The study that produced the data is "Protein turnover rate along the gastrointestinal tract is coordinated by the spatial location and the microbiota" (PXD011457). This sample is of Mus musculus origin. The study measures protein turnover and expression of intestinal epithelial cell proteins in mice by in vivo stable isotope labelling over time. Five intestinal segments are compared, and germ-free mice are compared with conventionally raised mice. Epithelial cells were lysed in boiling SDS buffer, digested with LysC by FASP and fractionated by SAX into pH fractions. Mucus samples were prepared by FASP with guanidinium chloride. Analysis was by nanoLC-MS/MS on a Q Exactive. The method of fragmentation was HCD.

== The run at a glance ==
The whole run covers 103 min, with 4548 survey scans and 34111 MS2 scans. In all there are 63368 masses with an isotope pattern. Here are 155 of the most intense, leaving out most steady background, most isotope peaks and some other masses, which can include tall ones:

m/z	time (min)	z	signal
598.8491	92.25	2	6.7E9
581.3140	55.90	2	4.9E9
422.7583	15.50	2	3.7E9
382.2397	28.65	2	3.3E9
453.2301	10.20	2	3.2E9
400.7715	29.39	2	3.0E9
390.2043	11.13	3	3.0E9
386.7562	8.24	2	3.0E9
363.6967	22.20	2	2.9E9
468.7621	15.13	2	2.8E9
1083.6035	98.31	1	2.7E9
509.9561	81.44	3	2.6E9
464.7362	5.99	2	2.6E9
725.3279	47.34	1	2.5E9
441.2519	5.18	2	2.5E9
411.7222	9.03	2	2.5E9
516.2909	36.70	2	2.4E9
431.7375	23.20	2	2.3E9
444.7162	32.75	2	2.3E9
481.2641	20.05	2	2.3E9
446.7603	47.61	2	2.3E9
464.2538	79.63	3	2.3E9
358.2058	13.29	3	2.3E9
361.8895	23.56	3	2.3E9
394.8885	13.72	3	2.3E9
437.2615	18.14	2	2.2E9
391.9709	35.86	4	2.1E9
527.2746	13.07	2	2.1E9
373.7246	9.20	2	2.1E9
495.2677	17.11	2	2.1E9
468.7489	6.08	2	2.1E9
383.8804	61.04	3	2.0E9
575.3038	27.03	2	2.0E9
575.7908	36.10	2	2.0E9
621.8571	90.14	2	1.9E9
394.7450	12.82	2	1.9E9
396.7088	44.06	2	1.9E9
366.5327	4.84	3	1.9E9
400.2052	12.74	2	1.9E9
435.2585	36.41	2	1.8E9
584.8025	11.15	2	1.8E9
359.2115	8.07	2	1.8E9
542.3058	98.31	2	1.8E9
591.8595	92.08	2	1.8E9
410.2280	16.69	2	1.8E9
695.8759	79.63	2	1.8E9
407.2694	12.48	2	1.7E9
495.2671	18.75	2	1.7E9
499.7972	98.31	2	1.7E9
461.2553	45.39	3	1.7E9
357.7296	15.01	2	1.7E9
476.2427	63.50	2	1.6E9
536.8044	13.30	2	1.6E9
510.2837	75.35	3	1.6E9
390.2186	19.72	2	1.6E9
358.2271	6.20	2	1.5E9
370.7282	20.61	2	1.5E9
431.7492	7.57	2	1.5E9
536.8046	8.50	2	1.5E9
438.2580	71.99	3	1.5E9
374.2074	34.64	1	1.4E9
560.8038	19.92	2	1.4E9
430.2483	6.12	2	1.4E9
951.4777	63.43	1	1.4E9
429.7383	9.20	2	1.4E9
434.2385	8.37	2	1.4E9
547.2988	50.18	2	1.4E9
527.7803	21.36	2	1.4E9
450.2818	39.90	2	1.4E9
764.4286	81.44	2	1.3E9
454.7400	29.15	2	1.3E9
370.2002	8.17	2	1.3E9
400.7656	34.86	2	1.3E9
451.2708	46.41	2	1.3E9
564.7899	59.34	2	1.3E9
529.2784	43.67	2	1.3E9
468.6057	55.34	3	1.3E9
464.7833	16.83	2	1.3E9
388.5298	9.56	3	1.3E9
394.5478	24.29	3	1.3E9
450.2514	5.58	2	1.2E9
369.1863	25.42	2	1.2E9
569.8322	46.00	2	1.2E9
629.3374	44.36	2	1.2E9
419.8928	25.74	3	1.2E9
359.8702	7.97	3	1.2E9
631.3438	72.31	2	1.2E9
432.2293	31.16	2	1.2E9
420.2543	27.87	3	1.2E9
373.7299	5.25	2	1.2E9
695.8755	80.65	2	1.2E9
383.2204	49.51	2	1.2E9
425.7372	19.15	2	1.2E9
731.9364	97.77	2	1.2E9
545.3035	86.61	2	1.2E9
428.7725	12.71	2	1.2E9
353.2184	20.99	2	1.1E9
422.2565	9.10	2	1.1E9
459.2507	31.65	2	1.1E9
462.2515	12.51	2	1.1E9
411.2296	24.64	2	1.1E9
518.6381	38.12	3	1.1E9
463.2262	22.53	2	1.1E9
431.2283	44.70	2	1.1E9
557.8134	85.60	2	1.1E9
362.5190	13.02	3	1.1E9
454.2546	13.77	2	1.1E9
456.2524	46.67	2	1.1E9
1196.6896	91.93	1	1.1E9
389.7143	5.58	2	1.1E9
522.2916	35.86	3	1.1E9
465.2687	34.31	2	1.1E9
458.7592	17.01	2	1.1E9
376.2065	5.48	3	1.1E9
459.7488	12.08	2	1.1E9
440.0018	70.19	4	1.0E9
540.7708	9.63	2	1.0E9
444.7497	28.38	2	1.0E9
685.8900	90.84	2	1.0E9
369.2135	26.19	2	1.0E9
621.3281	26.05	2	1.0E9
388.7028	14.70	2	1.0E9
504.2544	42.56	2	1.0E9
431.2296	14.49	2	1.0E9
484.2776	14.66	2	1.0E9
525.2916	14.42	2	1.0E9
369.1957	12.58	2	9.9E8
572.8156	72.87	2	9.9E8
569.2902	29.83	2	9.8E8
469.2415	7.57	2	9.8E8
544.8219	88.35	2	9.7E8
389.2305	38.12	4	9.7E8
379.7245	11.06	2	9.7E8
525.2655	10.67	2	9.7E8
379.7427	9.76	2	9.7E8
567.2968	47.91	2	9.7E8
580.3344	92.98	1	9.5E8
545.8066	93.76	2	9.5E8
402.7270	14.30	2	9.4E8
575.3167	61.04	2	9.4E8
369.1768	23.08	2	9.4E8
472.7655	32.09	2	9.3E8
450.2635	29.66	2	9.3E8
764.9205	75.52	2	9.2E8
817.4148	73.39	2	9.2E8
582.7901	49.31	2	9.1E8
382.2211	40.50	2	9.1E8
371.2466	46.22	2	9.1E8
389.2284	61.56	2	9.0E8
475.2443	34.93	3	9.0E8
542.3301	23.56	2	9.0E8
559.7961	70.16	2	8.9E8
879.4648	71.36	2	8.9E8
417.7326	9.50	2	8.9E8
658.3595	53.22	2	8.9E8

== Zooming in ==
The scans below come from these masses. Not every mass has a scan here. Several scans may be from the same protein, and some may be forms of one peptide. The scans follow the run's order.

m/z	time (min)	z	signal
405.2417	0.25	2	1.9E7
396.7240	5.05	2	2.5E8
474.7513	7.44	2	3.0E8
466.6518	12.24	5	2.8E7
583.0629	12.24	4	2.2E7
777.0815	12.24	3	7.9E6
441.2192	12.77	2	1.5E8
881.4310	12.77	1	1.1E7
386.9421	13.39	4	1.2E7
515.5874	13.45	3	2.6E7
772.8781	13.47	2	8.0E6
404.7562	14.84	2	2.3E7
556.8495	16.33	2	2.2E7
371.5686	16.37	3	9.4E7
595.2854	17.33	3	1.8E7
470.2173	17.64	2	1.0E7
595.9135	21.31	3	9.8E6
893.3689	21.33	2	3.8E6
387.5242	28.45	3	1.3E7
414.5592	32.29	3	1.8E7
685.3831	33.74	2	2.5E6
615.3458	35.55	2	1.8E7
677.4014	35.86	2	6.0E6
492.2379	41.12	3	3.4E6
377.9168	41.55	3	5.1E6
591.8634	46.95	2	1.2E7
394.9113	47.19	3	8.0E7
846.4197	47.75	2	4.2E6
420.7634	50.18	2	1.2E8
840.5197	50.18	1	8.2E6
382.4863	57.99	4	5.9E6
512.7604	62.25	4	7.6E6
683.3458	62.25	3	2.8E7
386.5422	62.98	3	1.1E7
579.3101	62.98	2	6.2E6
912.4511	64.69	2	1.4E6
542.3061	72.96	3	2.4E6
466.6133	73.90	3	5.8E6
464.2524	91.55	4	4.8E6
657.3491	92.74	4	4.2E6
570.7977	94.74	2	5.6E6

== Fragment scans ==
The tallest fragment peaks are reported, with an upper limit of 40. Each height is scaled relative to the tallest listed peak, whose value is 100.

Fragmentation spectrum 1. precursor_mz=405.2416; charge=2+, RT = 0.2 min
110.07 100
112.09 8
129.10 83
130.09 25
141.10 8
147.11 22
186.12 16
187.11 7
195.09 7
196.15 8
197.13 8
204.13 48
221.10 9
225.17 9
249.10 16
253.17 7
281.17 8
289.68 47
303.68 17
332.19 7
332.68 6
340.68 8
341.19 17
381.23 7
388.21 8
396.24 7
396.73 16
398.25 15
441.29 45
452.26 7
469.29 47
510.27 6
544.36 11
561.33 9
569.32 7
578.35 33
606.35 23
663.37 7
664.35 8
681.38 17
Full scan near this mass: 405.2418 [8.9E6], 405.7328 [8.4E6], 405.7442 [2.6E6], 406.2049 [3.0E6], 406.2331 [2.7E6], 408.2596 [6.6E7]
Best hit: RLQAHGK [99%]
Assigned peaks:
- 110.07: immonium H
- 112.09: immonium R-NH3
- 129.10: y1-H2O
- 130.09: y1-NH3
- 147.11: y1
- 186.12: y2-H2O
- 187.11: y2-NH3
- 195.09: internal-HG
- 204.13: y2
- 253.17: b2-NH3
- 303.68: b5^2
- 332.19: b6^2
- 341.19: y3
- 381.23: b3-NH3
- 396.24: p-H2O^2
- 396.73: p-NH3^2
- 398.25: b3
- 441.29: a4
- 452.26: b4-NH3
- 469.29: b4
- 578.35: a5
- 606.35: b5
- 663.37: b6

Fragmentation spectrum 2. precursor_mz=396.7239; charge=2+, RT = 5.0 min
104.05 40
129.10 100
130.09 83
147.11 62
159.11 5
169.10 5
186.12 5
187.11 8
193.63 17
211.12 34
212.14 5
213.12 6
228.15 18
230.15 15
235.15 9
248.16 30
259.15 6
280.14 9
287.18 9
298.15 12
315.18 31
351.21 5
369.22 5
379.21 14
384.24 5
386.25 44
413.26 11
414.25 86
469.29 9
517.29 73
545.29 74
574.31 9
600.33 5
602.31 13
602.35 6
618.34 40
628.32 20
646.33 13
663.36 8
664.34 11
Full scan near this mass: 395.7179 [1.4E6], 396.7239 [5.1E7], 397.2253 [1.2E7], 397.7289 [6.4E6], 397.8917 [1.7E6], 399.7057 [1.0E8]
Best hit: ARSVMTK [99%]
Assigned peaks:
- 104.05: immonium M
- 129.10: y1-H2O
- 130.09: y1-NH3
- 147.11: y1
- 159.11: internal-SV-CO
- 169.10: internal-SV-H2O
- 187.11: internal-SV
- 211.12: b2-NH3
- 228.15: b2
- 230.15: y2-H2O
- 248.16: y2
- 287.18: a3
- 298.15: b3-NH3
- 315.18: b3
- 386.25: a4
- 414.25: b4
- 517.29: a5
- 545.29: b5
- 618.34: a6
- 628.32: b6-H2O
- 646.33: b6

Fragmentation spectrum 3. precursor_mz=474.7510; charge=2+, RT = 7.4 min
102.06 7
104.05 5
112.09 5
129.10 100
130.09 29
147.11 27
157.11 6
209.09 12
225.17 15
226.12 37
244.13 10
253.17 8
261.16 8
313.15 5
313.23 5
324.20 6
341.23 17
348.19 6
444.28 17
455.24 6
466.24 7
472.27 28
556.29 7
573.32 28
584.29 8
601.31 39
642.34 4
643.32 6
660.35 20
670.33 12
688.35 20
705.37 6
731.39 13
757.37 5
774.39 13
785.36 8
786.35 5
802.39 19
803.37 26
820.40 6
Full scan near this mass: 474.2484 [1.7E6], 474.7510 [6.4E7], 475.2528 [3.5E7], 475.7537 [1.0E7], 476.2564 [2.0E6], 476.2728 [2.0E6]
Best hit: RLAMESNK [99%]
Assigned peaks:
- 102.06: immonium E
- 104.05: immonium M
- 112.09: immonium R-NH3
- 129.10: y1-H2O
- 130.09: y1-NH3
- 147.11: y1
- 244.13: y2-NH3
- 253.17: b2-NH3
- 261.16: y2
- 313.23: a3
- 324.20: b3-NH3
- 341.23: b3
- 348.19: y3
- 444.28: a4
- 455.24: b4-NH3
- 466.24: p-NH3^2
- 472.27: b4
- 573.32: a5
- 584.29: b5-NH3
- 601.31: b5
- 660.35: a6
- 670.33: b6-H2O
- 688.35: b6
- 774.39: a7
- 785.36: b7-NH3
- 802.39: b7

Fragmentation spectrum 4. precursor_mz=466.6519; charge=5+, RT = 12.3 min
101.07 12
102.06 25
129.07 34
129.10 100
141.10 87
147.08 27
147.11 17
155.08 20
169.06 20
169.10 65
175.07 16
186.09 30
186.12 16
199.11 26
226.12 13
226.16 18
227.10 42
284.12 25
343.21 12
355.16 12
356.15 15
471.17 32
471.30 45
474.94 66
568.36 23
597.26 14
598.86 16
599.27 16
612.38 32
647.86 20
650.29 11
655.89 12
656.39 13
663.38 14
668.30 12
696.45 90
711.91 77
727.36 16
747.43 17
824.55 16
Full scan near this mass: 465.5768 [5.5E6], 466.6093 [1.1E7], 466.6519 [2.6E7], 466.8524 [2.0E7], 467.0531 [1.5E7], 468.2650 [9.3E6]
Best hit: GQAGPEGAAPAPEEDKKPKPARK [99%]
Assigned peaks:
- 101.07: immonium Q
- 102.06: immonium E
- 129.10: y1-H2O
- 147.11: y1
- 169.06: b2-NH3
- 186.09: b2
- 226.12: internal-AGP
- 284.12: internal-GPE
- 355.16: internal-AGPE
- 356.15: internal-PEE
- 471.17: internal-PEED
- 471.30: y4
- 474.94: y12^3
- 597.26: b7
- 598.86: y10^2
- 599.27: internal-PEEDK
- 650.29: b8-H2O
- 663.38: y11^2
- 668.30: b8
- 696.45: y6
- 711.91: y12^2
- 727.36: internal-PEEDKK
- 747.43: y13^2
- 824.55: y7

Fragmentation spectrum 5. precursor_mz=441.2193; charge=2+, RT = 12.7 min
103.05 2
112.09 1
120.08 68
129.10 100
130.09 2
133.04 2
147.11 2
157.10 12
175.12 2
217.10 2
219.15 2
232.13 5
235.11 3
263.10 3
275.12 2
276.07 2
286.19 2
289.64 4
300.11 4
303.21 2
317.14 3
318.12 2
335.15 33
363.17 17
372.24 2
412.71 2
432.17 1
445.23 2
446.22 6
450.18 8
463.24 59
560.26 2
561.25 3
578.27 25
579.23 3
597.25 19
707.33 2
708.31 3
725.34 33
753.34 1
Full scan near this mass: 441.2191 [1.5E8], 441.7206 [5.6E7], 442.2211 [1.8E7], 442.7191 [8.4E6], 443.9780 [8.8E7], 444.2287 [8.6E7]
Best hit: GVFDC[Carbamidomethyl]RK [99%]
Assigned peaks:
- 112.09: immonium R-NH3
- 120.08: immonium F
- 129.10: a2
- 130.09: y1-NH3
- 133.04: immonium C(cam)
- 147.11: y1
- 157.10: b2
- 235.11: internal-FD-CO
- 263.10: internal-FD
- 276.07: internal-DC[Carbamidomethyl]
- 286.19: y2-NH3
- 289.64: y4^2
- 303.21: y2
- 317.14: internal-C[Carbamidomethyl]R
- 363.17: y5^2
- 412.71: y6^2
- 432.17: internal-DC[Carbamidomethyl]R
- 445.23: y3-H2O
- 446.22: y3-NH3
- 463.24: y3
- 560.26: y4-H2O
- 561.25: y4-NH3
- 578.27: y4
- 579.23: internal-FDC[Carbamidomethyl]R
- 707.33: y5-H2O
- 708.31: y5-NH3
- 725.34: y5

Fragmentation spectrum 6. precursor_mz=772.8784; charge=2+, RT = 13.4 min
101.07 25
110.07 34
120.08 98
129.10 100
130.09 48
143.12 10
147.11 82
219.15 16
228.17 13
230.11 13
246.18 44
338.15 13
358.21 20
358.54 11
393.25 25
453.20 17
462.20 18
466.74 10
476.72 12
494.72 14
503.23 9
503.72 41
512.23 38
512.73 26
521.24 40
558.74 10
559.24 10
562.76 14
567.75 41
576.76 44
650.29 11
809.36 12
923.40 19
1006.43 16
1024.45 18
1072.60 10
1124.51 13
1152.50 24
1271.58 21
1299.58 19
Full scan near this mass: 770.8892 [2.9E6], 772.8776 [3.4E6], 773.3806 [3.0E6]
Best hit: EAHDRAENTQFVK [99%]
Assigned peaks:
- 101.07: immonium Q
- 110.07: immonium H
- 120.08: immonium F
- 129.10: y1-H2O
- 130.09: y1-NH3
- 147.11: y1
- 228.17: y2-H2O
- 230.11: internal-TQ
- 246.18: y2
- 338.15: b3
- 393.25: y3
- 453.20: b8-H2O^2
- 462.20: b8^2
- 503.72: b9-H2O^2
- 512.73: b9^2
- 567.75: b10-H2O^2
- 576.76: b10^2
- 650.29: b11^2
- 809.36: b7
- 923.40: b8
- 1006.43: b9-H2O
- 1024.45: b9
- 1124.51: a10
- 1152.50: b10
- 1271.58: a11
- 1299.58: b11

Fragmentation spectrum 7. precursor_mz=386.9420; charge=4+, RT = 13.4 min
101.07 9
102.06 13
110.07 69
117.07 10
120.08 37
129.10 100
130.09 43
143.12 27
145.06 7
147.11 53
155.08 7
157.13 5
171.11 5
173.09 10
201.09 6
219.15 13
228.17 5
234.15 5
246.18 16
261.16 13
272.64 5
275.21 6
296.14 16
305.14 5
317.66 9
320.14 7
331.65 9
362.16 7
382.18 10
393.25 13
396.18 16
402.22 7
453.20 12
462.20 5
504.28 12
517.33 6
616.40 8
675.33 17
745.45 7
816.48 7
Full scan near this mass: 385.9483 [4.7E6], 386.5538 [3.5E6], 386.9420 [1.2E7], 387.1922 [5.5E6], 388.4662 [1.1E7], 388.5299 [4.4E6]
The same neutral mass as scan 6, in a different charge state and at about the same time. The peaks in common include scan 6's b8^2, y1, y2 and y3.
Best hit: EAHDRAENTQFVK [99%]
Assigned peaks:
- 101.07: immonium Q
- 102.06: a1
- 110.07: immonium H
- 120.08: immonium F
- 129.10: y1-H2O
- 130.09: y1-NH3
- 147.11: y1
- 173.09: a2
- 201.09: b2
- 228.17: y2-H2O
- 246.18: y2
- 261.16: y4^2
- 296.14: b5-H2O^2
- 305.14: b5^2
- 320.14: b3-H2O
- 331.65: b6-H2O^2
- 393.25: y3
- 396.18: b7-H2O^2
- 453.20: b8-H2O^2
- 462.20: b8^2
- 504.28: y4-NH3

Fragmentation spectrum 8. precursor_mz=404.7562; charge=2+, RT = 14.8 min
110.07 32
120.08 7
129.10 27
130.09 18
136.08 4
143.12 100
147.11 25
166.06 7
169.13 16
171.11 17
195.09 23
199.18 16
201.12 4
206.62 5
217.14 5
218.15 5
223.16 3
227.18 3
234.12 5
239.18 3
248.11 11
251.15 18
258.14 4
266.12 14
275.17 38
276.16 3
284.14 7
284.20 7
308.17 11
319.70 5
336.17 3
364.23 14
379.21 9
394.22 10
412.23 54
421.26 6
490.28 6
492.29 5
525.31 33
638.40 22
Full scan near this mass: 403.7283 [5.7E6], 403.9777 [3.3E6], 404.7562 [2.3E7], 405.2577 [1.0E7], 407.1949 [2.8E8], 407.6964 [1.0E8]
Best hit: GLIIHGAK [99%]
Assigned peaks:
- 110.07: immonium H
- 129.10: y1-H2O
- 130.09: y1-NH3
- 143.12: a2
- 147.11: y1
- 171.11: b2
- 195.09: internal-HG
- 199.18: internal-LI-CO
- 201.12: y2-NH3
- 206.62: y4^2
- 218.15: y2
- 223.16: internal-IH-CO
- 227.18: internal-LI
- 251.15: internal-IH
- 258.14: y3-NH3
- 266.12: internal-HGA
- 275.17: y3
- 284.20: b3
- 308.17: internal-IHG
- 319.70: y6^2
- 364.23: internal-IIH
- 379.21: internal-IHGA
- 394.22: y4-H2O
- 412.23: y4
- 421.26: internal-IIHG
- 525.31: y5
- 638.40: y6

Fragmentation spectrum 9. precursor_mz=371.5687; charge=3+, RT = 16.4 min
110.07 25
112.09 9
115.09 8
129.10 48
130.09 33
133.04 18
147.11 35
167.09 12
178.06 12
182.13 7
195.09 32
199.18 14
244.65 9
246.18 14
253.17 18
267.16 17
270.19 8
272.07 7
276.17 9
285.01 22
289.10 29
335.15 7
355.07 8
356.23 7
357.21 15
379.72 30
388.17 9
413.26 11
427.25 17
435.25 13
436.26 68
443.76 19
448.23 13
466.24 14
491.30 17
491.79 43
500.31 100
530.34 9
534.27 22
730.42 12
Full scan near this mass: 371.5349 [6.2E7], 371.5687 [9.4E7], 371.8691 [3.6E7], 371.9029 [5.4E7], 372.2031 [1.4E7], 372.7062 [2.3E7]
Best hit: LLREANRLK [99%]
Assigned peaks:
- 112.09: immonium R-NH3
- 129.10: y1-H2O
- 130.09: y1-NH3
- 147.11: y1
- 199.18: a2
- 427.25: b7^2
- 435.25: y7-NH3^2
- 443.76: y7^2
- 491.30: y8-H2O^2
- 491.79: y8-NH3^2
- 500.31: y8^2
- 530.34: y4
- 730.42: y6

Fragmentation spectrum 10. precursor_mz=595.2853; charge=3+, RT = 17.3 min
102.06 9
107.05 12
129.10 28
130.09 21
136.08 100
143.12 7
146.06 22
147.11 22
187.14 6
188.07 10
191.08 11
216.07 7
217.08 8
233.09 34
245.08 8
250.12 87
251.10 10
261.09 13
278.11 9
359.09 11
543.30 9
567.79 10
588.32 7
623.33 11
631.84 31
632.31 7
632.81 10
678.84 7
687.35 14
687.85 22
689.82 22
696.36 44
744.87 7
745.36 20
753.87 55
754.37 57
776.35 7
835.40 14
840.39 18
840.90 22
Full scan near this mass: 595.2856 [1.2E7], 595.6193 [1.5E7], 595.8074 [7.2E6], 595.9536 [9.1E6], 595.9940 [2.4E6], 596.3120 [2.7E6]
Best hit: NYDESGSPRRTTC[Carbamidomethyl]LK [90%]
Assigned peaks:
- 102.06: immonium E
- 129.10: y1-H2O
- 130.09: y1-NH3
- 136.08: immonium Y
- 147.11: y1
- 217.08: internal-ES
- 245.08: internal-DE
- 250.12: a2
- 261.09: b2-NH3
- 278.11: b2
- 588.32: y10^2
- 623.33: y11-NH3^2
- 631.84: y11^2
- 687.35: y12-H2O^2
- 687.85: y12-NH3^2
- 696.36: y12^2
- 744.87: y13-H2O^2
- 745.36: y13-NH3^2
- 753.87: y13^2
- 754.37: y13^2+i
- 835.40: y14^2

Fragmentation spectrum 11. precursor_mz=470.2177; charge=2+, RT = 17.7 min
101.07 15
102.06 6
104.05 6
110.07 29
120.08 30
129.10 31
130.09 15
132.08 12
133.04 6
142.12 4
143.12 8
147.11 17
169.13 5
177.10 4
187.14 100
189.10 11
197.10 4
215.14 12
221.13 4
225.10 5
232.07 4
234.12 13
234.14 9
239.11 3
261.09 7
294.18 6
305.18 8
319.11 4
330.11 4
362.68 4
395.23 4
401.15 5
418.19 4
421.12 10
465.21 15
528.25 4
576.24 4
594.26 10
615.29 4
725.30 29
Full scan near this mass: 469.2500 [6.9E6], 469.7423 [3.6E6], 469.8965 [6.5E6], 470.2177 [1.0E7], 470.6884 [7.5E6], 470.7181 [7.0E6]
Best hit: TLMEC[Carbamidomethyl]ASK [99%]
Assigned peaks:
- 102.06: immonium E
- 104.05: immonium M
- 129.10: y1-H2O
- 130.09: y1-NH3
- 133.04: immonium C(cam)
- 147.11: y1
- 187.14: a2
- 215.14: b2
- 232.07: internal-C[Carbamidomethyl]A
- 234.14: y2
- 261.09: internal-ME
- 305.18: y3
- 319.11: internal-C[Carbamidomethyl]AS
- 421.12: internal-MEC[Carbamidomethyl]
- 465.21: y4
- 576.24: y5-H2O
- 594.26: y5
- 725.30: y6

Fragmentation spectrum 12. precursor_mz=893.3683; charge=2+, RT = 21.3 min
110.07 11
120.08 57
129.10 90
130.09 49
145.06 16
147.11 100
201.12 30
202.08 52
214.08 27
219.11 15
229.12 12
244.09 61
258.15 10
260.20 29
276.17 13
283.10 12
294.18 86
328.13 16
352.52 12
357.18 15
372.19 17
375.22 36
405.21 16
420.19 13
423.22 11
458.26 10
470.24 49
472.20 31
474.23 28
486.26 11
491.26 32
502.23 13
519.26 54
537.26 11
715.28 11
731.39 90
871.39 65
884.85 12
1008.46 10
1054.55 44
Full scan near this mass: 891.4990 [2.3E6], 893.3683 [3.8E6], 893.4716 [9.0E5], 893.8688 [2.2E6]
Best hit: GSSNC[Carbamidomethyl]GGGTHGYNNEFK [90%]
Assigned peaks:
- 110.07: immonium H
- 120.08: immonium F
- 129.10: y1-H2O
- 130.09: y1-NH3
- 145.06: b2
- 147.11: y1
- 202.08: internal-SN
- 214.08: b3-H2O
- 244.09: internal-NE
- 276.17: y2-H2O
- 294.18: y2
- 328.13: b4-H2O
- 405.21: y3-H2O
- 423.22: y3
- 519.26: y4-H2O
- 537.26: y4
- 871.39: y7
- 884.85: p-NH3^2
- 1008.46: y8

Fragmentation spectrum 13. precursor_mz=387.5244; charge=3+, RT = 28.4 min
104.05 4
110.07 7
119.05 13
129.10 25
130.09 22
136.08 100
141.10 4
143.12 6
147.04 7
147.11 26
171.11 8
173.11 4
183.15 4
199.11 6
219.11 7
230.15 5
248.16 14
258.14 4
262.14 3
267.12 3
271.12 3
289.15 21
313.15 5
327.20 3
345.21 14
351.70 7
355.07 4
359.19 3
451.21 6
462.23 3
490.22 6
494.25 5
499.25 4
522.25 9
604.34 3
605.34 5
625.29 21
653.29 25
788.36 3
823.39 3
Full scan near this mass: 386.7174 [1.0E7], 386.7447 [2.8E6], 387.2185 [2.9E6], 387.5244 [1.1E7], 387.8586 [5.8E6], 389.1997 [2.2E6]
Best hit: YMRAMYPTK [99%]
Assigned peaks:
- 104.05: immonium M
- 129.10: y1-H2O
- 130.09: y1-NH3
- 136.08: immonium Y
- 147.11: y1
- 171.11: internal-PT-CO
- 173.11: y3^2
- 199.11: internal-PT
- 230.15: y2-H2O
- 248.16: y2
- 267.12: a2
- 327.20: y3-H2O
- 345.21: y3
- 359.19: internal-MRA
- 451.21: b3
- 490.22: internal-MRAM
- 494.25: a4
- 499.25: y8^2
- 522.25: b4
- 625.29: a5
- 653.29: b5

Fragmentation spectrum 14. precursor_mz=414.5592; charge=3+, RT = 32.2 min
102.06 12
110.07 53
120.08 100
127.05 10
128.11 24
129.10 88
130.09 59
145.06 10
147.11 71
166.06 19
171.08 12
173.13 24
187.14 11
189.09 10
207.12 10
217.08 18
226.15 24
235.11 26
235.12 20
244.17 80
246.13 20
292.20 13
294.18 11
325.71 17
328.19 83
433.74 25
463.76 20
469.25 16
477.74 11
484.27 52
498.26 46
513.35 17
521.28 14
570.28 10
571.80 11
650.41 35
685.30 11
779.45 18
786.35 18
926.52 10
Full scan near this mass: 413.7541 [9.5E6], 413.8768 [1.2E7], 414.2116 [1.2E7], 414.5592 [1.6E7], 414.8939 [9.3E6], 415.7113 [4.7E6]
Best hit: VTDFEHRIPK [99%]
Assigned peaks:
- 102.06: immonium E
- 110.07: immonium H
- 120.08: immonium F
- 129.10: y1-H2O
- 130.09: y1-NH3
- 147.11: y1
- 173.13: a2
- 189.09: internal-TD-CO
- 217.08: internal-TD
- 226.15: y2-H2O
- 244.17: y2
- 325.71: y5^2
- 463.76: y7^2
- 513.35: y4
- 521.28: y8^2
- 570.28: internal-FEHR
- 571.80: y9^2
- 650.41: y5
- 779.45: y6
- 926.52: y7

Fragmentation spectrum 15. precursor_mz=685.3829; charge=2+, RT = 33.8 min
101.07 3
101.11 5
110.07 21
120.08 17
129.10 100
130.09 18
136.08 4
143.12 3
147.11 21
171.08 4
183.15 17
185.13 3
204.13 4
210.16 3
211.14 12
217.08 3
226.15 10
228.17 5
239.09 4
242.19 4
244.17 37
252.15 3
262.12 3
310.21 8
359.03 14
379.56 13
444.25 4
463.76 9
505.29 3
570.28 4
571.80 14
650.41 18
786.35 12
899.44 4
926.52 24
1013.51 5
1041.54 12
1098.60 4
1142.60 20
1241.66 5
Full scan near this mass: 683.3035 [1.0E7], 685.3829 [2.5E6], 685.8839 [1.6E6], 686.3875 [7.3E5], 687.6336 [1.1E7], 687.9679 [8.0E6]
Against scan 14, the neutral mass is about 128.10 Da heavier. Shared peaks include scan 14's y1, y2, y5, y7, y7^2 and y9^2.
Best hit: KVTDFEHRIPK [99%]
Assigned peaks:
- 101.11: a1
- 110.07: immonium H
- 120.08: immonium F
- 129.10: y1-H2O
- 130.09: y1-NH3
- 147.11: y1
- 210.16: b2-H2O
- 211.14: b2-NH3
- 217.08: internal-TD
- 226.15: y2-H2O
- 228.17: b2
- 244.17: y2
- 444.25: b4
- 463.76: y7^2
- 570.28: internal-FEHR
- 571.80: y9^2
- 650.41: y5
- 926.52: y7
- 1013.51: b8
- 1041.54: y8
- 1142.60: y9
- 1241.66: y10

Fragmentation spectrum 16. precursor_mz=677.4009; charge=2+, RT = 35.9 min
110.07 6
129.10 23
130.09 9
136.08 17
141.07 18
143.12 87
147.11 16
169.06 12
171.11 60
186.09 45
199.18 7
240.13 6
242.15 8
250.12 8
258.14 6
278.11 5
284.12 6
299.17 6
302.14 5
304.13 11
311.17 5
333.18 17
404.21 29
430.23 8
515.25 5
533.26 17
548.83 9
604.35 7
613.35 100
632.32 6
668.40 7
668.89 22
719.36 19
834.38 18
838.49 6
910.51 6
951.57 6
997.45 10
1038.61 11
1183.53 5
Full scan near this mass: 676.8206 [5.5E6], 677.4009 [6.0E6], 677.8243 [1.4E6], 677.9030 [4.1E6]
Best hit: ANLSLLRRPGEK [90%]
Assigned peaks:
- 129.10: y1-H2O
- 130.09: y1-NH3
- 147.11: y1
- 169.06: b2-NH3
- 186.09: b2
- 258.14: y2-H2O
- 284.12: internal-PGE
- 299.17: b3
- 333.18: y3
- 430.23: y4
- 604.35: b11^2
- 668.40: p-H2O^2
- 668.89: p-NH3^2
- 838.49: y7-NH3
- 951.57: y8-NH3
- 1038.61: y9-NH3
Likely interfering peptide: AVANYDSVEAGEK/2 at m/z 676.82, with b2 171.11, b3 242.15, y4 404.21, y5 533.26, y6 632.32, y7 719.36, y8 834.38, y9 997.45

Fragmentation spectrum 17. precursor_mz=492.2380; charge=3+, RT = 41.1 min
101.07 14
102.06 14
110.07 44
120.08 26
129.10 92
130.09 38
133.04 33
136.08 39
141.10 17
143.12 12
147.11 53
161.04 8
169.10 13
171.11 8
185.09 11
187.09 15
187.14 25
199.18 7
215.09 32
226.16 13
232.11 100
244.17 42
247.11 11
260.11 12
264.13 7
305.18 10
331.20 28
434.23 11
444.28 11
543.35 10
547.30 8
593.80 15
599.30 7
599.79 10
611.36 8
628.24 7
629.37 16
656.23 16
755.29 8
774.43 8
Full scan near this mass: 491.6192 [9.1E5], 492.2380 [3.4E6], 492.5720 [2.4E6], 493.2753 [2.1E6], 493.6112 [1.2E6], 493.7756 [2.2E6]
Best hit: C[Carbamidomethyl]VQYDEHVISPK [99%]
Assigned peaks:
- 101.07: immonium Q
- 102.06: immonium E
- 110.07: immonium H
- 129.10: y1-H2O
- 130.09: y1-NH3
- 133.04: a1
- 136.08: immonium Y
- 147.11: y1
- 185.09: internal-SP
- 226.16: y2-H2O
- 232.11: a2
- 244.17: y2
- 260.11: b2
- 331.20: y3
- 444.28: y4
- 543.35: y5
- 599.30: y10-H2O^2
- 599.79: y10-NH3^2

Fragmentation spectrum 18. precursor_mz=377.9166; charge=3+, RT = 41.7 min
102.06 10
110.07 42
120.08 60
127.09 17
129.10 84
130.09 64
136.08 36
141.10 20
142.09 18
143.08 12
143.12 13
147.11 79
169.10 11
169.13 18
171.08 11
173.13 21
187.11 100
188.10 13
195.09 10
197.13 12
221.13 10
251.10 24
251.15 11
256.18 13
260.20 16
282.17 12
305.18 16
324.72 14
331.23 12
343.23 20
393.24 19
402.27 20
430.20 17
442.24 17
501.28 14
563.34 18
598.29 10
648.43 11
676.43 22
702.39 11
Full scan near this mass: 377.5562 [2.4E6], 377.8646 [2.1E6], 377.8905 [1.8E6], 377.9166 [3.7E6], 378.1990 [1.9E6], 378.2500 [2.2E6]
Best hit: VRHIGLIPVK [99%]
Assigned peaks:
- 110.07: immonium H
- 120.08: b2-NH3^2
- 129.10: y1-H2O
- 130.09: y1-NH3
- 147.11: y1
- 256.18: b2
- 282.17: b5^2
- 343.23: y3
- 393.24: b3
- 563.34: b5
- 648.43: a6
- 676.43: b6

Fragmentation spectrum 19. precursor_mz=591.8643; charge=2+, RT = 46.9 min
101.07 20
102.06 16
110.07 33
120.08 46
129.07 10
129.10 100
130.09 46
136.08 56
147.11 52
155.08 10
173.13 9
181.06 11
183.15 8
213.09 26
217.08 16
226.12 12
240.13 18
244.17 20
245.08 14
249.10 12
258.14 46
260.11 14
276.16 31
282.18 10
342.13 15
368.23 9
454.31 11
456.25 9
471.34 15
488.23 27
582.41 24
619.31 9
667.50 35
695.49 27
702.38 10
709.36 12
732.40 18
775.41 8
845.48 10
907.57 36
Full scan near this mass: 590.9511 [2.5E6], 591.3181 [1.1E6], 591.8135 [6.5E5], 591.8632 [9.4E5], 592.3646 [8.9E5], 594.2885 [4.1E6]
Best hit: RLAIKLPDEK [99%]
Assigned peaks:
- 102.06: immonium E
- 129.10: y1-H2O
- 130.09: y1-NH3
- 147.11: y1
- 258.14: y2-H2O
- 276.16: y2
- 342.13: internal-PDE
- 454.31: b4
- 488.23: y4
- 582.41: b5
- 667.50: a6
- 695.49: b6
- 907.57: b8

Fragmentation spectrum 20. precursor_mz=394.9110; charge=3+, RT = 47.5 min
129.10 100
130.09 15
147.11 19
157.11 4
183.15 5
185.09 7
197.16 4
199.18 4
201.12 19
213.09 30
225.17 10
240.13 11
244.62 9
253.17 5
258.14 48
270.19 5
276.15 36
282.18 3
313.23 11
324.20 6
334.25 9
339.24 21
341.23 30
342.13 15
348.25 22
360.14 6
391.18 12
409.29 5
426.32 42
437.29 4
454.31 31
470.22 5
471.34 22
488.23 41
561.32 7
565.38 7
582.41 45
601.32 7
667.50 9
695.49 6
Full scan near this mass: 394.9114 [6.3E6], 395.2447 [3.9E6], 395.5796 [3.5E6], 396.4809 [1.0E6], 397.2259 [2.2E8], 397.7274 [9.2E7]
The same neutral mass as scan 19, at another charge. Shared peaks include that scan's b4, b5, b6, y1, y2 and y4.
Best hit: RLAIKLPDEK [99%]
Assigned peaks:
- 129.10: y1-H2O
- 130.09: y1-NH3
- 147.11: y1
- 185.09: internal-PD-CO
- 213.09: internal-PD
- 244.62: y4^2
- 253.17: b2-NH3
- 258.14: y2-H2O
- 270.19: b2
- 276.15: y2
- 313.23: a3
- 324.20: b3-NH3
- 339.24: b6-H2O^2
- 341.23: b3
- 342.13: internal-PDE
- 348.25: b6^2
- 391.18: y3
- 426.32: a4
- 437.29: b4-NH3
- 454.31: b4
- 470.22: y4-H2O
- 488.23: y4
- 565.38: b5-NH3
- 582.41: b5
- 601.32: y5
- 667.50: a6
- 695.49: b6

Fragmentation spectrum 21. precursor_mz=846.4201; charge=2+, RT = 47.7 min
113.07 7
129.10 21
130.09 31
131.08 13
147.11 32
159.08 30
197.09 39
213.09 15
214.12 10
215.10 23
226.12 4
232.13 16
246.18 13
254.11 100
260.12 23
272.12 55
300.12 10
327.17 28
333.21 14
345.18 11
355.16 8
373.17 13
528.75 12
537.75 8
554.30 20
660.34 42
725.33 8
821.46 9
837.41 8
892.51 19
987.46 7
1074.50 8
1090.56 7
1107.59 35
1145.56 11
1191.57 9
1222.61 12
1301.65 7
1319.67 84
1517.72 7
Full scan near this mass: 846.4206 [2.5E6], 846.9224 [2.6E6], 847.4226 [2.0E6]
Best hit: [Acetyl]-ATGTPDSQARFGQSVK [99%]
Assigned peaks:
- 129.10: y1-H2O
- 130.09: y1-NH3
- 131.08: internal-TG-CO
- 147.11: y1
- 159.08: internal-TG
- 197.09: b2-H2O
- 213.09: internal-PD
- 215.10: b2
- 246.18: y2
- 254.11: b3-H2O
- 260.12: internal-TGT
- 272.12: b3
- 300.12: internal-PDS
- 333.21: y3
- 345.18: a4
- 355.16: b4-H2O
- 373.17: b4
- 554.30: y10^2
- 660.34: y12^2
- 821.46: y7
- 837.41: p-H2O^2
- 892.51: y8
- 1090.56: y10-NH3
- 1107.59: y10
- 1222.61: y11
- 1301.65: y12-H2O
- 1319.67: y12

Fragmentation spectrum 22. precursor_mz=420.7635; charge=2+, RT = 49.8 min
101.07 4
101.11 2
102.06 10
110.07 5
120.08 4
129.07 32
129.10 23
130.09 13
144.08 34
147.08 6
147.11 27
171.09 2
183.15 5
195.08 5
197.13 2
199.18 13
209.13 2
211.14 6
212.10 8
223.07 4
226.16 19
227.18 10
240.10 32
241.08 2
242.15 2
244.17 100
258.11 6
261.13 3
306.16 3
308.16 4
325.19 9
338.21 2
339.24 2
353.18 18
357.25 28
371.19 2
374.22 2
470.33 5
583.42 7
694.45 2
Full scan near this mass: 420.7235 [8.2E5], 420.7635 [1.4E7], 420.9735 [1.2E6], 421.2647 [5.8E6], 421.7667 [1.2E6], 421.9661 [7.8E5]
Best hit: EQLILPK [99%]
Assigned peaks:
- 101.07: immonium Q
- 101.11: immonium K
- 102.06: a1
- 129.10: y1-H2O
- 130.09: y1-NH3
- 147.11: y1
- 183.15: internal-LP-CO
- 199.18: internal-LI-CO
- 211.14: internal-LP
- 226.16: y2-H2O
- 227.18: internal-LI
- 240.10: b2-H2O
- 241.08: b2-NH3
- 242.15: internal-QL
- 244.17: y2
- 258.11: b2
- 339.24: y3-H2O
- 353.18: b3-H2O
- 357.25: y3
- 371.19: b3
- 470.33: y4
- 583.42: y5
- 694.45: y6-NH3

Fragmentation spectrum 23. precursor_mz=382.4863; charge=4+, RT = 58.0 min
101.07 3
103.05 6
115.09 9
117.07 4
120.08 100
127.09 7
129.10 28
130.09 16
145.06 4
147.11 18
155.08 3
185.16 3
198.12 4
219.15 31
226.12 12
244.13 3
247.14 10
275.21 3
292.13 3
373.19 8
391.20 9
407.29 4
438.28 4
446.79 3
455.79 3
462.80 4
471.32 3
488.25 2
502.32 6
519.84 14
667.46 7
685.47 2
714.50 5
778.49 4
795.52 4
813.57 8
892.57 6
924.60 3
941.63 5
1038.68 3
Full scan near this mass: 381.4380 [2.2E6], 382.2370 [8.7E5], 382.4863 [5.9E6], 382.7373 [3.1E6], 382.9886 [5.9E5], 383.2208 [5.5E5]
Best hit: FVSGPPQVIRGLKK as its M+1 isotope [99%]
Assigned peaks:
- 101.07: immonium Q
- 117.07: internal-SG-CO
- 120.08: immonium F
- 127.09: internal-GP-CO
- 129.10: y1-H2O
- 130.09: y1-NH3
- 145.06: internal-SG
- 147.11: y1
- 155.08: internal-GP
- 198.12: internal-PQ-CO
- 219.15: a2
- 226.12: internal-PQ
- 244.13: internal-VSG
- 247.14: b2
- 275.21: y2
- 373.19: b4-H2O
- 391.20: b4
- 407.29: y7^2
- 462.80: y8-NH3^2
- 471.32: y8^2
- 488.25: b5
- 519.84: y9^2
- 714.50: y6
- 813.57: y7
- 924.60: y8-NH3
- 941.63: y8
- 1038.68: y9

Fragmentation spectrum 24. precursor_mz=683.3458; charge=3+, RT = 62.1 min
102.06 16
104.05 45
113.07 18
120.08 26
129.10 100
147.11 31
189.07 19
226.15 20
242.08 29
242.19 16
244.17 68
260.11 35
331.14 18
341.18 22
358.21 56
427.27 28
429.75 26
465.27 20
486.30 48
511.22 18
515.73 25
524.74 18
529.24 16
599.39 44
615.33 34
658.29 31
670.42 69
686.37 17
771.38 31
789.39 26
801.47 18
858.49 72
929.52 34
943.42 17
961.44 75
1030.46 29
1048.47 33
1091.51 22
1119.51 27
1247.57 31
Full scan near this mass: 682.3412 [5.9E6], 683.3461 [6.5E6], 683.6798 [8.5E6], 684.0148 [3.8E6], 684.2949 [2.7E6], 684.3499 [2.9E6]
Best hit: ENERFLGDSAAGMAIKNPK [99%]
Assigned peaks:
- 102.06: a1
- 104.05: immonium M
- 120.08: immonium F
- 129.10: y1-H2O
- 147.11: y1
- 189.07: internal-GM
- 226.15: y2-H2O
- 242.19: internal-IK
- 244.17: y2
- 260.11: internal-AGM
- 331.14: internal-AAGM
- 341.18: y3-NH3
- 358.21: y3
- 427.27: internal-AIKN
- 429.75: y8^2
- 465.27: y9^2
- 486.30: y4
- 511.22: b4-H2O
- 515.73: b9-H2O^2
- 524.74: b9^2
- 529.24: b4
- 599.39: y5
- 658.29: b5-H2O
- 670.42: y6
- 771.38: b6-H2O
- 789.39: b6
- 801.47: y7
- 858.49: y8
- 929.52: y9
- 943.42: b8-H2O
- 961.44: b8
- 1030.46: b9-H2O
- 1048.47: b9
- 1091.51: a10
- 1119.51: b10
- 1247.57: b12

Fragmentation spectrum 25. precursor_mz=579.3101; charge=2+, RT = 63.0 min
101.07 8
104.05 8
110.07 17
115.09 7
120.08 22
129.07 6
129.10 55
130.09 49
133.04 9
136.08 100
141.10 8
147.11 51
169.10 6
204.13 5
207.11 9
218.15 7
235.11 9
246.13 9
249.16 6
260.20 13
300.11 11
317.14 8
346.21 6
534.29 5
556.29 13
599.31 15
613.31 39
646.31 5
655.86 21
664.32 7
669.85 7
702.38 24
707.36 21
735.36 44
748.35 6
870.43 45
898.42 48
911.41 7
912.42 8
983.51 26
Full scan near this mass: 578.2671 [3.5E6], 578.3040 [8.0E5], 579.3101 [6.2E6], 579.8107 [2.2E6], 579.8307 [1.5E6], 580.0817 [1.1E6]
Best hit: C[Carbamidomethyl]RIFSAYIK [99%]
Assigned peaks:
- 120.08: immonium F
- 129.10: y1-H2O
- 130.09: y1-NH3
- 133.04: a1
- 136.08: immonium Y
- 147.11: y1
- 207.11: internal-FS-CO
- 235.11: internal-FS
- 260.20: y2
- 300.11: b2-NH3
- 317.14: b2
- 646.31: b5-H2O
- 664.32: b5
- 707.36: a6
- 735.36: b6
- 870.43: a7
- 898.42: b7

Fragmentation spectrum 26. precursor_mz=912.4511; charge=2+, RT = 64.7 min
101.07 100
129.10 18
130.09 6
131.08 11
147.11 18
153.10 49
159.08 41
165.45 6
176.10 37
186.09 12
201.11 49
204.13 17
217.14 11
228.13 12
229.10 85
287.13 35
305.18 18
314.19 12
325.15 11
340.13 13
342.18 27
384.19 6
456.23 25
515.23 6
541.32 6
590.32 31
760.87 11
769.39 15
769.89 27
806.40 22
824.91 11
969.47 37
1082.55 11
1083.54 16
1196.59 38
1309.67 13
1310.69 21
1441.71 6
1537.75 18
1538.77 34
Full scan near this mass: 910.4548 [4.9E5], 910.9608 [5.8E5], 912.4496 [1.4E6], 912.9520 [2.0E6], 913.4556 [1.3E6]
Best hit: TGQPMINLYTDRETGK [99%]
Assigned peaks:
- 101.07: immonium Q
- 129.10: y1-H2O
- 130.09: y1-NH3
- 131.08: a2
- 147.11: y1
- 159.08: b2
- 204.13: y2
- 287.13: b3
- 305.18: y3
- 342.18: internal-PMI
- 384.19: b4
- 456.23: internal-PMIN
- 515.23: b5
- 590.32: y5
- 760.87: y13-NH3^2
- 769.39: y13^2
- 769.89: y13^2+i
- 806.40: y7
- 824.91: y14-NH3^2
- 969.47: y8
- 1082.55: y9
- 1196.59: y10
- 1309.67: y11

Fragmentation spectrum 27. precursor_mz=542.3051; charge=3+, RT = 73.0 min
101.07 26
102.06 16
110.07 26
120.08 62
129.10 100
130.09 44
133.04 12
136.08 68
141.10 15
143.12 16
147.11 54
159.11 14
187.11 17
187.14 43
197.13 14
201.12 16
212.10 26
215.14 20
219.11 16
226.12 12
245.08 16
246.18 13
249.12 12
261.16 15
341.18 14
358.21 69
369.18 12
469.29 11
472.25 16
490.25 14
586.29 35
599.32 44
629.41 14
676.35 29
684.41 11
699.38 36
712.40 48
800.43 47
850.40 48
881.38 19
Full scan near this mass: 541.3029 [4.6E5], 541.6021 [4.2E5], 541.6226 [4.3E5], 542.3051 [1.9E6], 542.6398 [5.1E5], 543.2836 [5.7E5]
Best hit: KQN[Deamidated]GIGILTLNNPNK [90%]
Assigned peaks:
- 101.07: immonium Q
- 120.08: b2-H2O^2
- 129.10: y1-H2O
- 130.09: y1-NH3
- 147.11: y1
- 187.14: internal-LT-CO
- 197.13: internal-LT-H2O
- 212.10: internal-NP
- 215.14: internal-LT
- 261.16: y2
- 341.18: y3-NH3
- 358.21: y3
- 472.25: y4
- 586.29: y5
- 599.32: b6
- 684.41: a7
- 699.38: y6
- 712.40: b7
- 800.43: y7

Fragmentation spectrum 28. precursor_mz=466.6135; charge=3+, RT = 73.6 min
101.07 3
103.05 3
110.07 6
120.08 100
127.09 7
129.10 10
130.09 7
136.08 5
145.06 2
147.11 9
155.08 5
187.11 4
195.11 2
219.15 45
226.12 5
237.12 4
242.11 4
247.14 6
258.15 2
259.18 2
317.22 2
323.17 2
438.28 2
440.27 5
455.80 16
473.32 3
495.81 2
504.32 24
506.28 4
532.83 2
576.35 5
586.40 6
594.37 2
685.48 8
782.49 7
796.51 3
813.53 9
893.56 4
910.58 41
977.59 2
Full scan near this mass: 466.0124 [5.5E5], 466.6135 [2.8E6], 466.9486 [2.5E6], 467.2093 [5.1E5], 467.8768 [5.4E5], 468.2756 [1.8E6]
Best hit: FVSGPPQVIRGLK [99%]
Assigned peaks:
- 101.07: immonium Q
- 120.08: immonium F
- 127.09: internal-GP-CO
- 129.10: y1-H2O
- 130.09: y1-NH3
- 145.06: internal-SG
- 147.11: y1
- 155.08: internal-GP
- 187.11: internal-VS
- 195.11: internal-PP
- 219.15: a2
- 226.12: internal-PQ
- 242.11: internal-SGP
- 247.14: b2
- 317.22: y3
- 323.17: internal-PPQ
- 455.80: y8^2
- 473.32: y4
- 495.81: y9-NH3^2
- 504.32: y9^2
- 532.83: y10^2
- 576.35: y11^2
- 586.40: y5
- 594.37: internal-PQVIR
- 685.48: y6
- 796.51: y7-NH3
- 813.53: y7
- 893.56: y8-NH3
- 910.58: y8

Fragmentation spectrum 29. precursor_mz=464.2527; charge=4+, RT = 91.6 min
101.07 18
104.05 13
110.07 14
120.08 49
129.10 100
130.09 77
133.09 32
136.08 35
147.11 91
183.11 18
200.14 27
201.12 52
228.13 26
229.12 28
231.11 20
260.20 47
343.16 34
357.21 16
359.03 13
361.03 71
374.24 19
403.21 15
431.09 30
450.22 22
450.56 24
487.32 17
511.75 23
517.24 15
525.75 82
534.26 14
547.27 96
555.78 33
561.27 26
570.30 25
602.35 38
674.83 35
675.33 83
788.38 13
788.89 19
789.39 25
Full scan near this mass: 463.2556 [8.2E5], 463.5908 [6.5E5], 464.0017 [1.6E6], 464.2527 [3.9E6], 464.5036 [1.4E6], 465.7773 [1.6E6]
Best hit: QFYRARMNALDLNLK as its M+1 isotope [90%]
Assigned peaks:
- 101.07: a1
- 104.05: immonium M
- 120.08: immonium F
- 129.10: y1-H2O
- 130.09: y1-NH3
- 136.08: immonium Y
- 147.11: y1
- 200.14: internal-LN-CO
- 201.12: internal-LD-CO
- 228.13: internal-LN
- 229.12: internal-LD
- 260.20: y2
- 343.16: internal-DLN
- 357.21: y3-NH3
- 374.24: y3
- 403.21: b6-NH3^2
- 487.32: y4
- 525.75: b8-NH3^2
- 534.26: b8^2
- 561.27: b9-NH3^2
- 602.35: y5
- 674.83: b11-H2O^2
- 675.33: b11-NH3^2
- 788.89: b13-NH3^2
- 789.39: b13-NH3^2+i

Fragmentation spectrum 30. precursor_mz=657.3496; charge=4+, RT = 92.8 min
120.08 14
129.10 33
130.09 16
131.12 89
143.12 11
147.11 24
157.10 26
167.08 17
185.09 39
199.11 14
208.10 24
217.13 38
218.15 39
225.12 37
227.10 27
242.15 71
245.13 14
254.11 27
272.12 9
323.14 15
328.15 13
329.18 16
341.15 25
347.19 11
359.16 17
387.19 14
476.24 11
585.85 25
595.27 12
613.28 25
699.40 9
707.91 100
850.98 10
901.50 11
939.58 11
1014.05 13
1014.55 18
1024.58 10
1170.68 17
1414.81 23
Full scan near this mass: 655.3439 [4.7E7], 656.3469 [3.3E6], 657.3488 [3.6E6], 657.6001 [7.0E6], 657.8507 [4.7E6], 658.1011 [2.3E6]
Best hit: LQPSSSPETGLDPFPSRILKEEAK [90%]
Assigned peaks:
- 120.08: immonium F
- 129.10: y1-H2O
- 130.09: y1-NH3
- 147.11: y1
- 157.10: internal-PS-CO
- 167.08: internal-PS-H2O
- 185.09: internal-PS
- 199.11: internal-PE-CO
- 217.13: internal-PF-CO
- 218.15: y2
- 225.12: b2-NH3
- 227.10: internal-PE
- 242.15: b2
- 245.13: internal-PF
- 254.11: internal-PSS-H2O
- 272.12: internal-PSS
- 328.15: internal-PET
- 329.18: y3-H2O
- 347.19: y3
- 359.16: internal-PSSS
- 387.19: internal-KEE
- 476.24: y4
- 585.85: y10^2
- 613.28: internal-PETGLD
- 699.40: y6-H2O
- 707.91: y12^2
- 1014.05: y18^2
- 1014.55: y18^2+i
- 1170.68: y10
- 1414.81: y12

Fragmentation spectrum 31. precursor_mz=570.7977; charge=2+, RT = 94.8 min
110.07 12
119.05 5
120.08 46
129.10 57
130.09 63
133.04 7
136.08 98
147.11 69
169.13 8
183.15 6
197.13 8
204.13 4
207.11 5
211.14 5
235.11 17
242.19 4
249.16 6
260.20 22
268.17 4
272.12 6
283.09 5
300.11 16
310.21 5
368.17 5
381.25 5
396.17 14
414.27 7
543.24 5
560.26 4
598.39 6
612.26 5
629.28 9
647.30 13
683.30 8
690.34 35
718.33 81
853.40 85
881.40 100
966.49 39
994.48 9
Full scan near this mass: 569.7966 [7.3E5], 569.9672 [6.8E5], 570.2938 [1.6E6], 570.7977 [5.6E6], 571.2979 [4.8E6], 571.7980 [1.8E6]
Against scan 25, this peptide measures about 17.02 Da lighter. Shared peaks include that scan's y1 and y2. Shifted by that mass: that scan's b2 to 300.11, b5 to 647.30, b6 to 718.33, b7 to 881.40.
Best hit: C[Pyro-carbamidomethyl]RIFSAYIK [75%]; something unlisted [25%]
Assigned peaks:
- 120.08: immonium F
- 129.10: y1-H2O
- 130.09: y1-NH3
- 136.08: immonium Y
- 147.11: y1
- 207.11: internal-FS-CO
- 235.11: internal-FS
- 242.19: y2-H2O
- 260.20: y2
- 272.12: a2
- 283.09: b2-NH3
- 300.11: b2
- 396.17: b3-NH3
- 543.24: b4-NH3
- 560.26: b4
- 629.28: b5-H2O
- 647.30: b5
- 690.34: a6
- 718.33: b6
- 853.40: a7
- 881.40: b7
- 966.49: a8
- 994.48: b8

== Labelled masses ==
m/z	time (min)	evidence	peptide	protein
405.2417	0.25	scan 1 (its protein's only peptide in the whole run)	RLQAHGK	Acot1 (or a close relative) (rests on one peptide)
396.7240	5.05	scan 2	ARSVMTK	Eci1
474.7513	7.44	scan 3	RLAMESNK	Ush1c
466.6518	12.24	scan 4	GQAGPEGAAPAPEEDKKPKPARK	Hyou1
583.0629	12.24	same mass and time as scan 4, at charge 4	GQAGPEGAAPAPEEDKKPKPARK	Hyou1
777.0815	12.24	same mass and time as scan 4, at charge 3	GQAGPEGAAPAPEEDKKPKPARK	Hyou1
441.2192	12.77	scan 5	GVFDC[Carbamidomethyl]RK	Pfkp
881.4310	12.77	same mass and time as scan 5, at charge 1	GVFDC[Carbamidomethyl]RK	Pfkp
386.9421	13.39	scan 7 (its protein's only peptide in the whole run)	EAHDRAENTQFVK	Hmox2 (rests on one peptide)
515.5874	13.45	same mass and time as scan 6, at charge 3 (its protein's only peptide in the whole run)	EAHDRAENTQFVK	Hmox2 (rests on one peptide)
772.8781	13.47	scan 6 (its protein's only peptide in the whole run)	EAHDRAENTQFVK	Hmox2 (rests on one peptide)
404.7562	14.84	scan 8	GLIIHGAK	Echdc1
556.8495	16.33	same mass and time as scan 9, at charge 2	LLREANRLK	Hyou1
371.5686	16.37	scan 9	LLREANRLK	Hyou1
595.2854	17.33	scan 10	NYDESGSPRRTTC[Carbamidomethyl]LK	Cops2
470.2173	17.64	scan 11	TLMEC[Carbamidomethyl]ASK	Trmt10c
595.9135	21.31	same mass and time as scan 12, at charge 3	GSSNC[Carbamidomethyl]GGGTHGYNNEFK	Enpp3
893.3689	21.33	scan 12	GSSNC[Carbamidomethyl]GGGTHGYNNEFK	Enpp3
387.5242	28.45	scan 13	YMRAMYPTK	Enpp3
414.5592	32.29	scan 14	VTDFEHRIPK	Pfkp
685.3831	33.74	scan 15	KVTDFEHRIPK	Pfkp
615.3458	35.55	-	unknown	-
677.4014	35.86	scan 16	ANLSLLRRPGEK	Sfpq
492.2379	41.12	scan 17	C[Carbamidomethyl]VQYDEHVISPK	Gmeb2
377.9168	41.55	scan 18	VRHIGLIPVK	Ush1c
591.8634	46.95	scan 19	RLAIKLPDEK	Pfkp
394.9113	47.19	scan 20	RLAIKLPDEK	Pfkp
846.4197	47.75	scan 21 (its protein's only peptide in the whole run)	[Acetyl]-ATGTPDSQARFGQSVK	Borcs7 (rests on one peptide)
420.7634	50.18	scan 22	EQLILPK	Ush1c
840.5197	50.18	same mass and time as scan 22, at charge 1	EQLILPK	Ush1c
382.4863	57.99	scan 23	FVSGPPQVIRGLKK as its M+1 isotope	Echdc1
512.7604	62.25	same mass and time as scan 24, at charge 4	ENERFLGDSAAGMAIKNPK	Hyou1
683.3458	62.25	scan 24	ENERFLGDSAAGMAIKNPK	Hyou1
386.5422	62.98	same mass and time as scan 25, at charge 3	C[Carbamidomethyl]RIFSAYIK	Arpc1b
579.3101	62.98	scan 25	C[Carbamidomethyl]RIFSAYIK	Arpc1b
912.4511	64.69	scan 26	TGQPMINLYTDRETGK	Fus
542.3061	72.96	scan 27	KQN[Deamidated]GIGILTLNNPNK	Echdc1
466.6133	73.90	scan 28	FVSGPPQVIRGLK	Echdc1
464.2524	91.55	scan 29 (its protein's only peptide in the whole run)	QFYRARMNALDLNLK as its M+1 isotope	Hmox2 (rests on one peptide)
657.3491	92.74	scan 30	LQPSSSPETGLDPFPSRILKEEAK	Atxn2l
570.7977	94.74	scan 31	C[Pyro-carbamidomethyl]RIFSAYIK (uncertain)	Arpc1b, if the peptide is right

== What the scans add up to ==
- Scans 3, 18 and 22: 3 peptides of Harmonin (Ush1c, Q9ES64). These scans cover residues 164-173, 322-329 and 382-388 of its 910 residues.
- Scans 4, 9 and 24: 3 peptides of Hypoxia up-regulated protein 1 (Hyou1, Q9JKR6). These scans cover residues 76-94, 309-317 and 670-692 of its 999 residues.
- Scans 5, 14, 15, 19 and 20: 4 peptides of ATP-dependent 6-phosphofructokinase, platelet type (Pfkp, Q9WUA3). These scans cover residues 395-404, 659-665 and 736-746 of its 784 residues.
- Scans 6, 7 and 29: 2 peptides of Heme oxygenase 2 (Hmox2, O70252). These scans cover residues 42-54 and 199-213 of its 315 residues.
- Scans 8, 23, 27 and 28: 4 peptides of Ethylmalonyl-CoA decarboxylase (Echdc1, Q9D9V3). These scans cover residues 75-89, 116-123 and 267-280 of its 322 residues.
- Scans 12 and 13: 2 peptides of Ectonucleotide pyrophosphatase/phosphodiesterase family member 3 (Enpp3, Q6DYE8). These scans cover residues 196-204 and 473-489 of its 874 residues.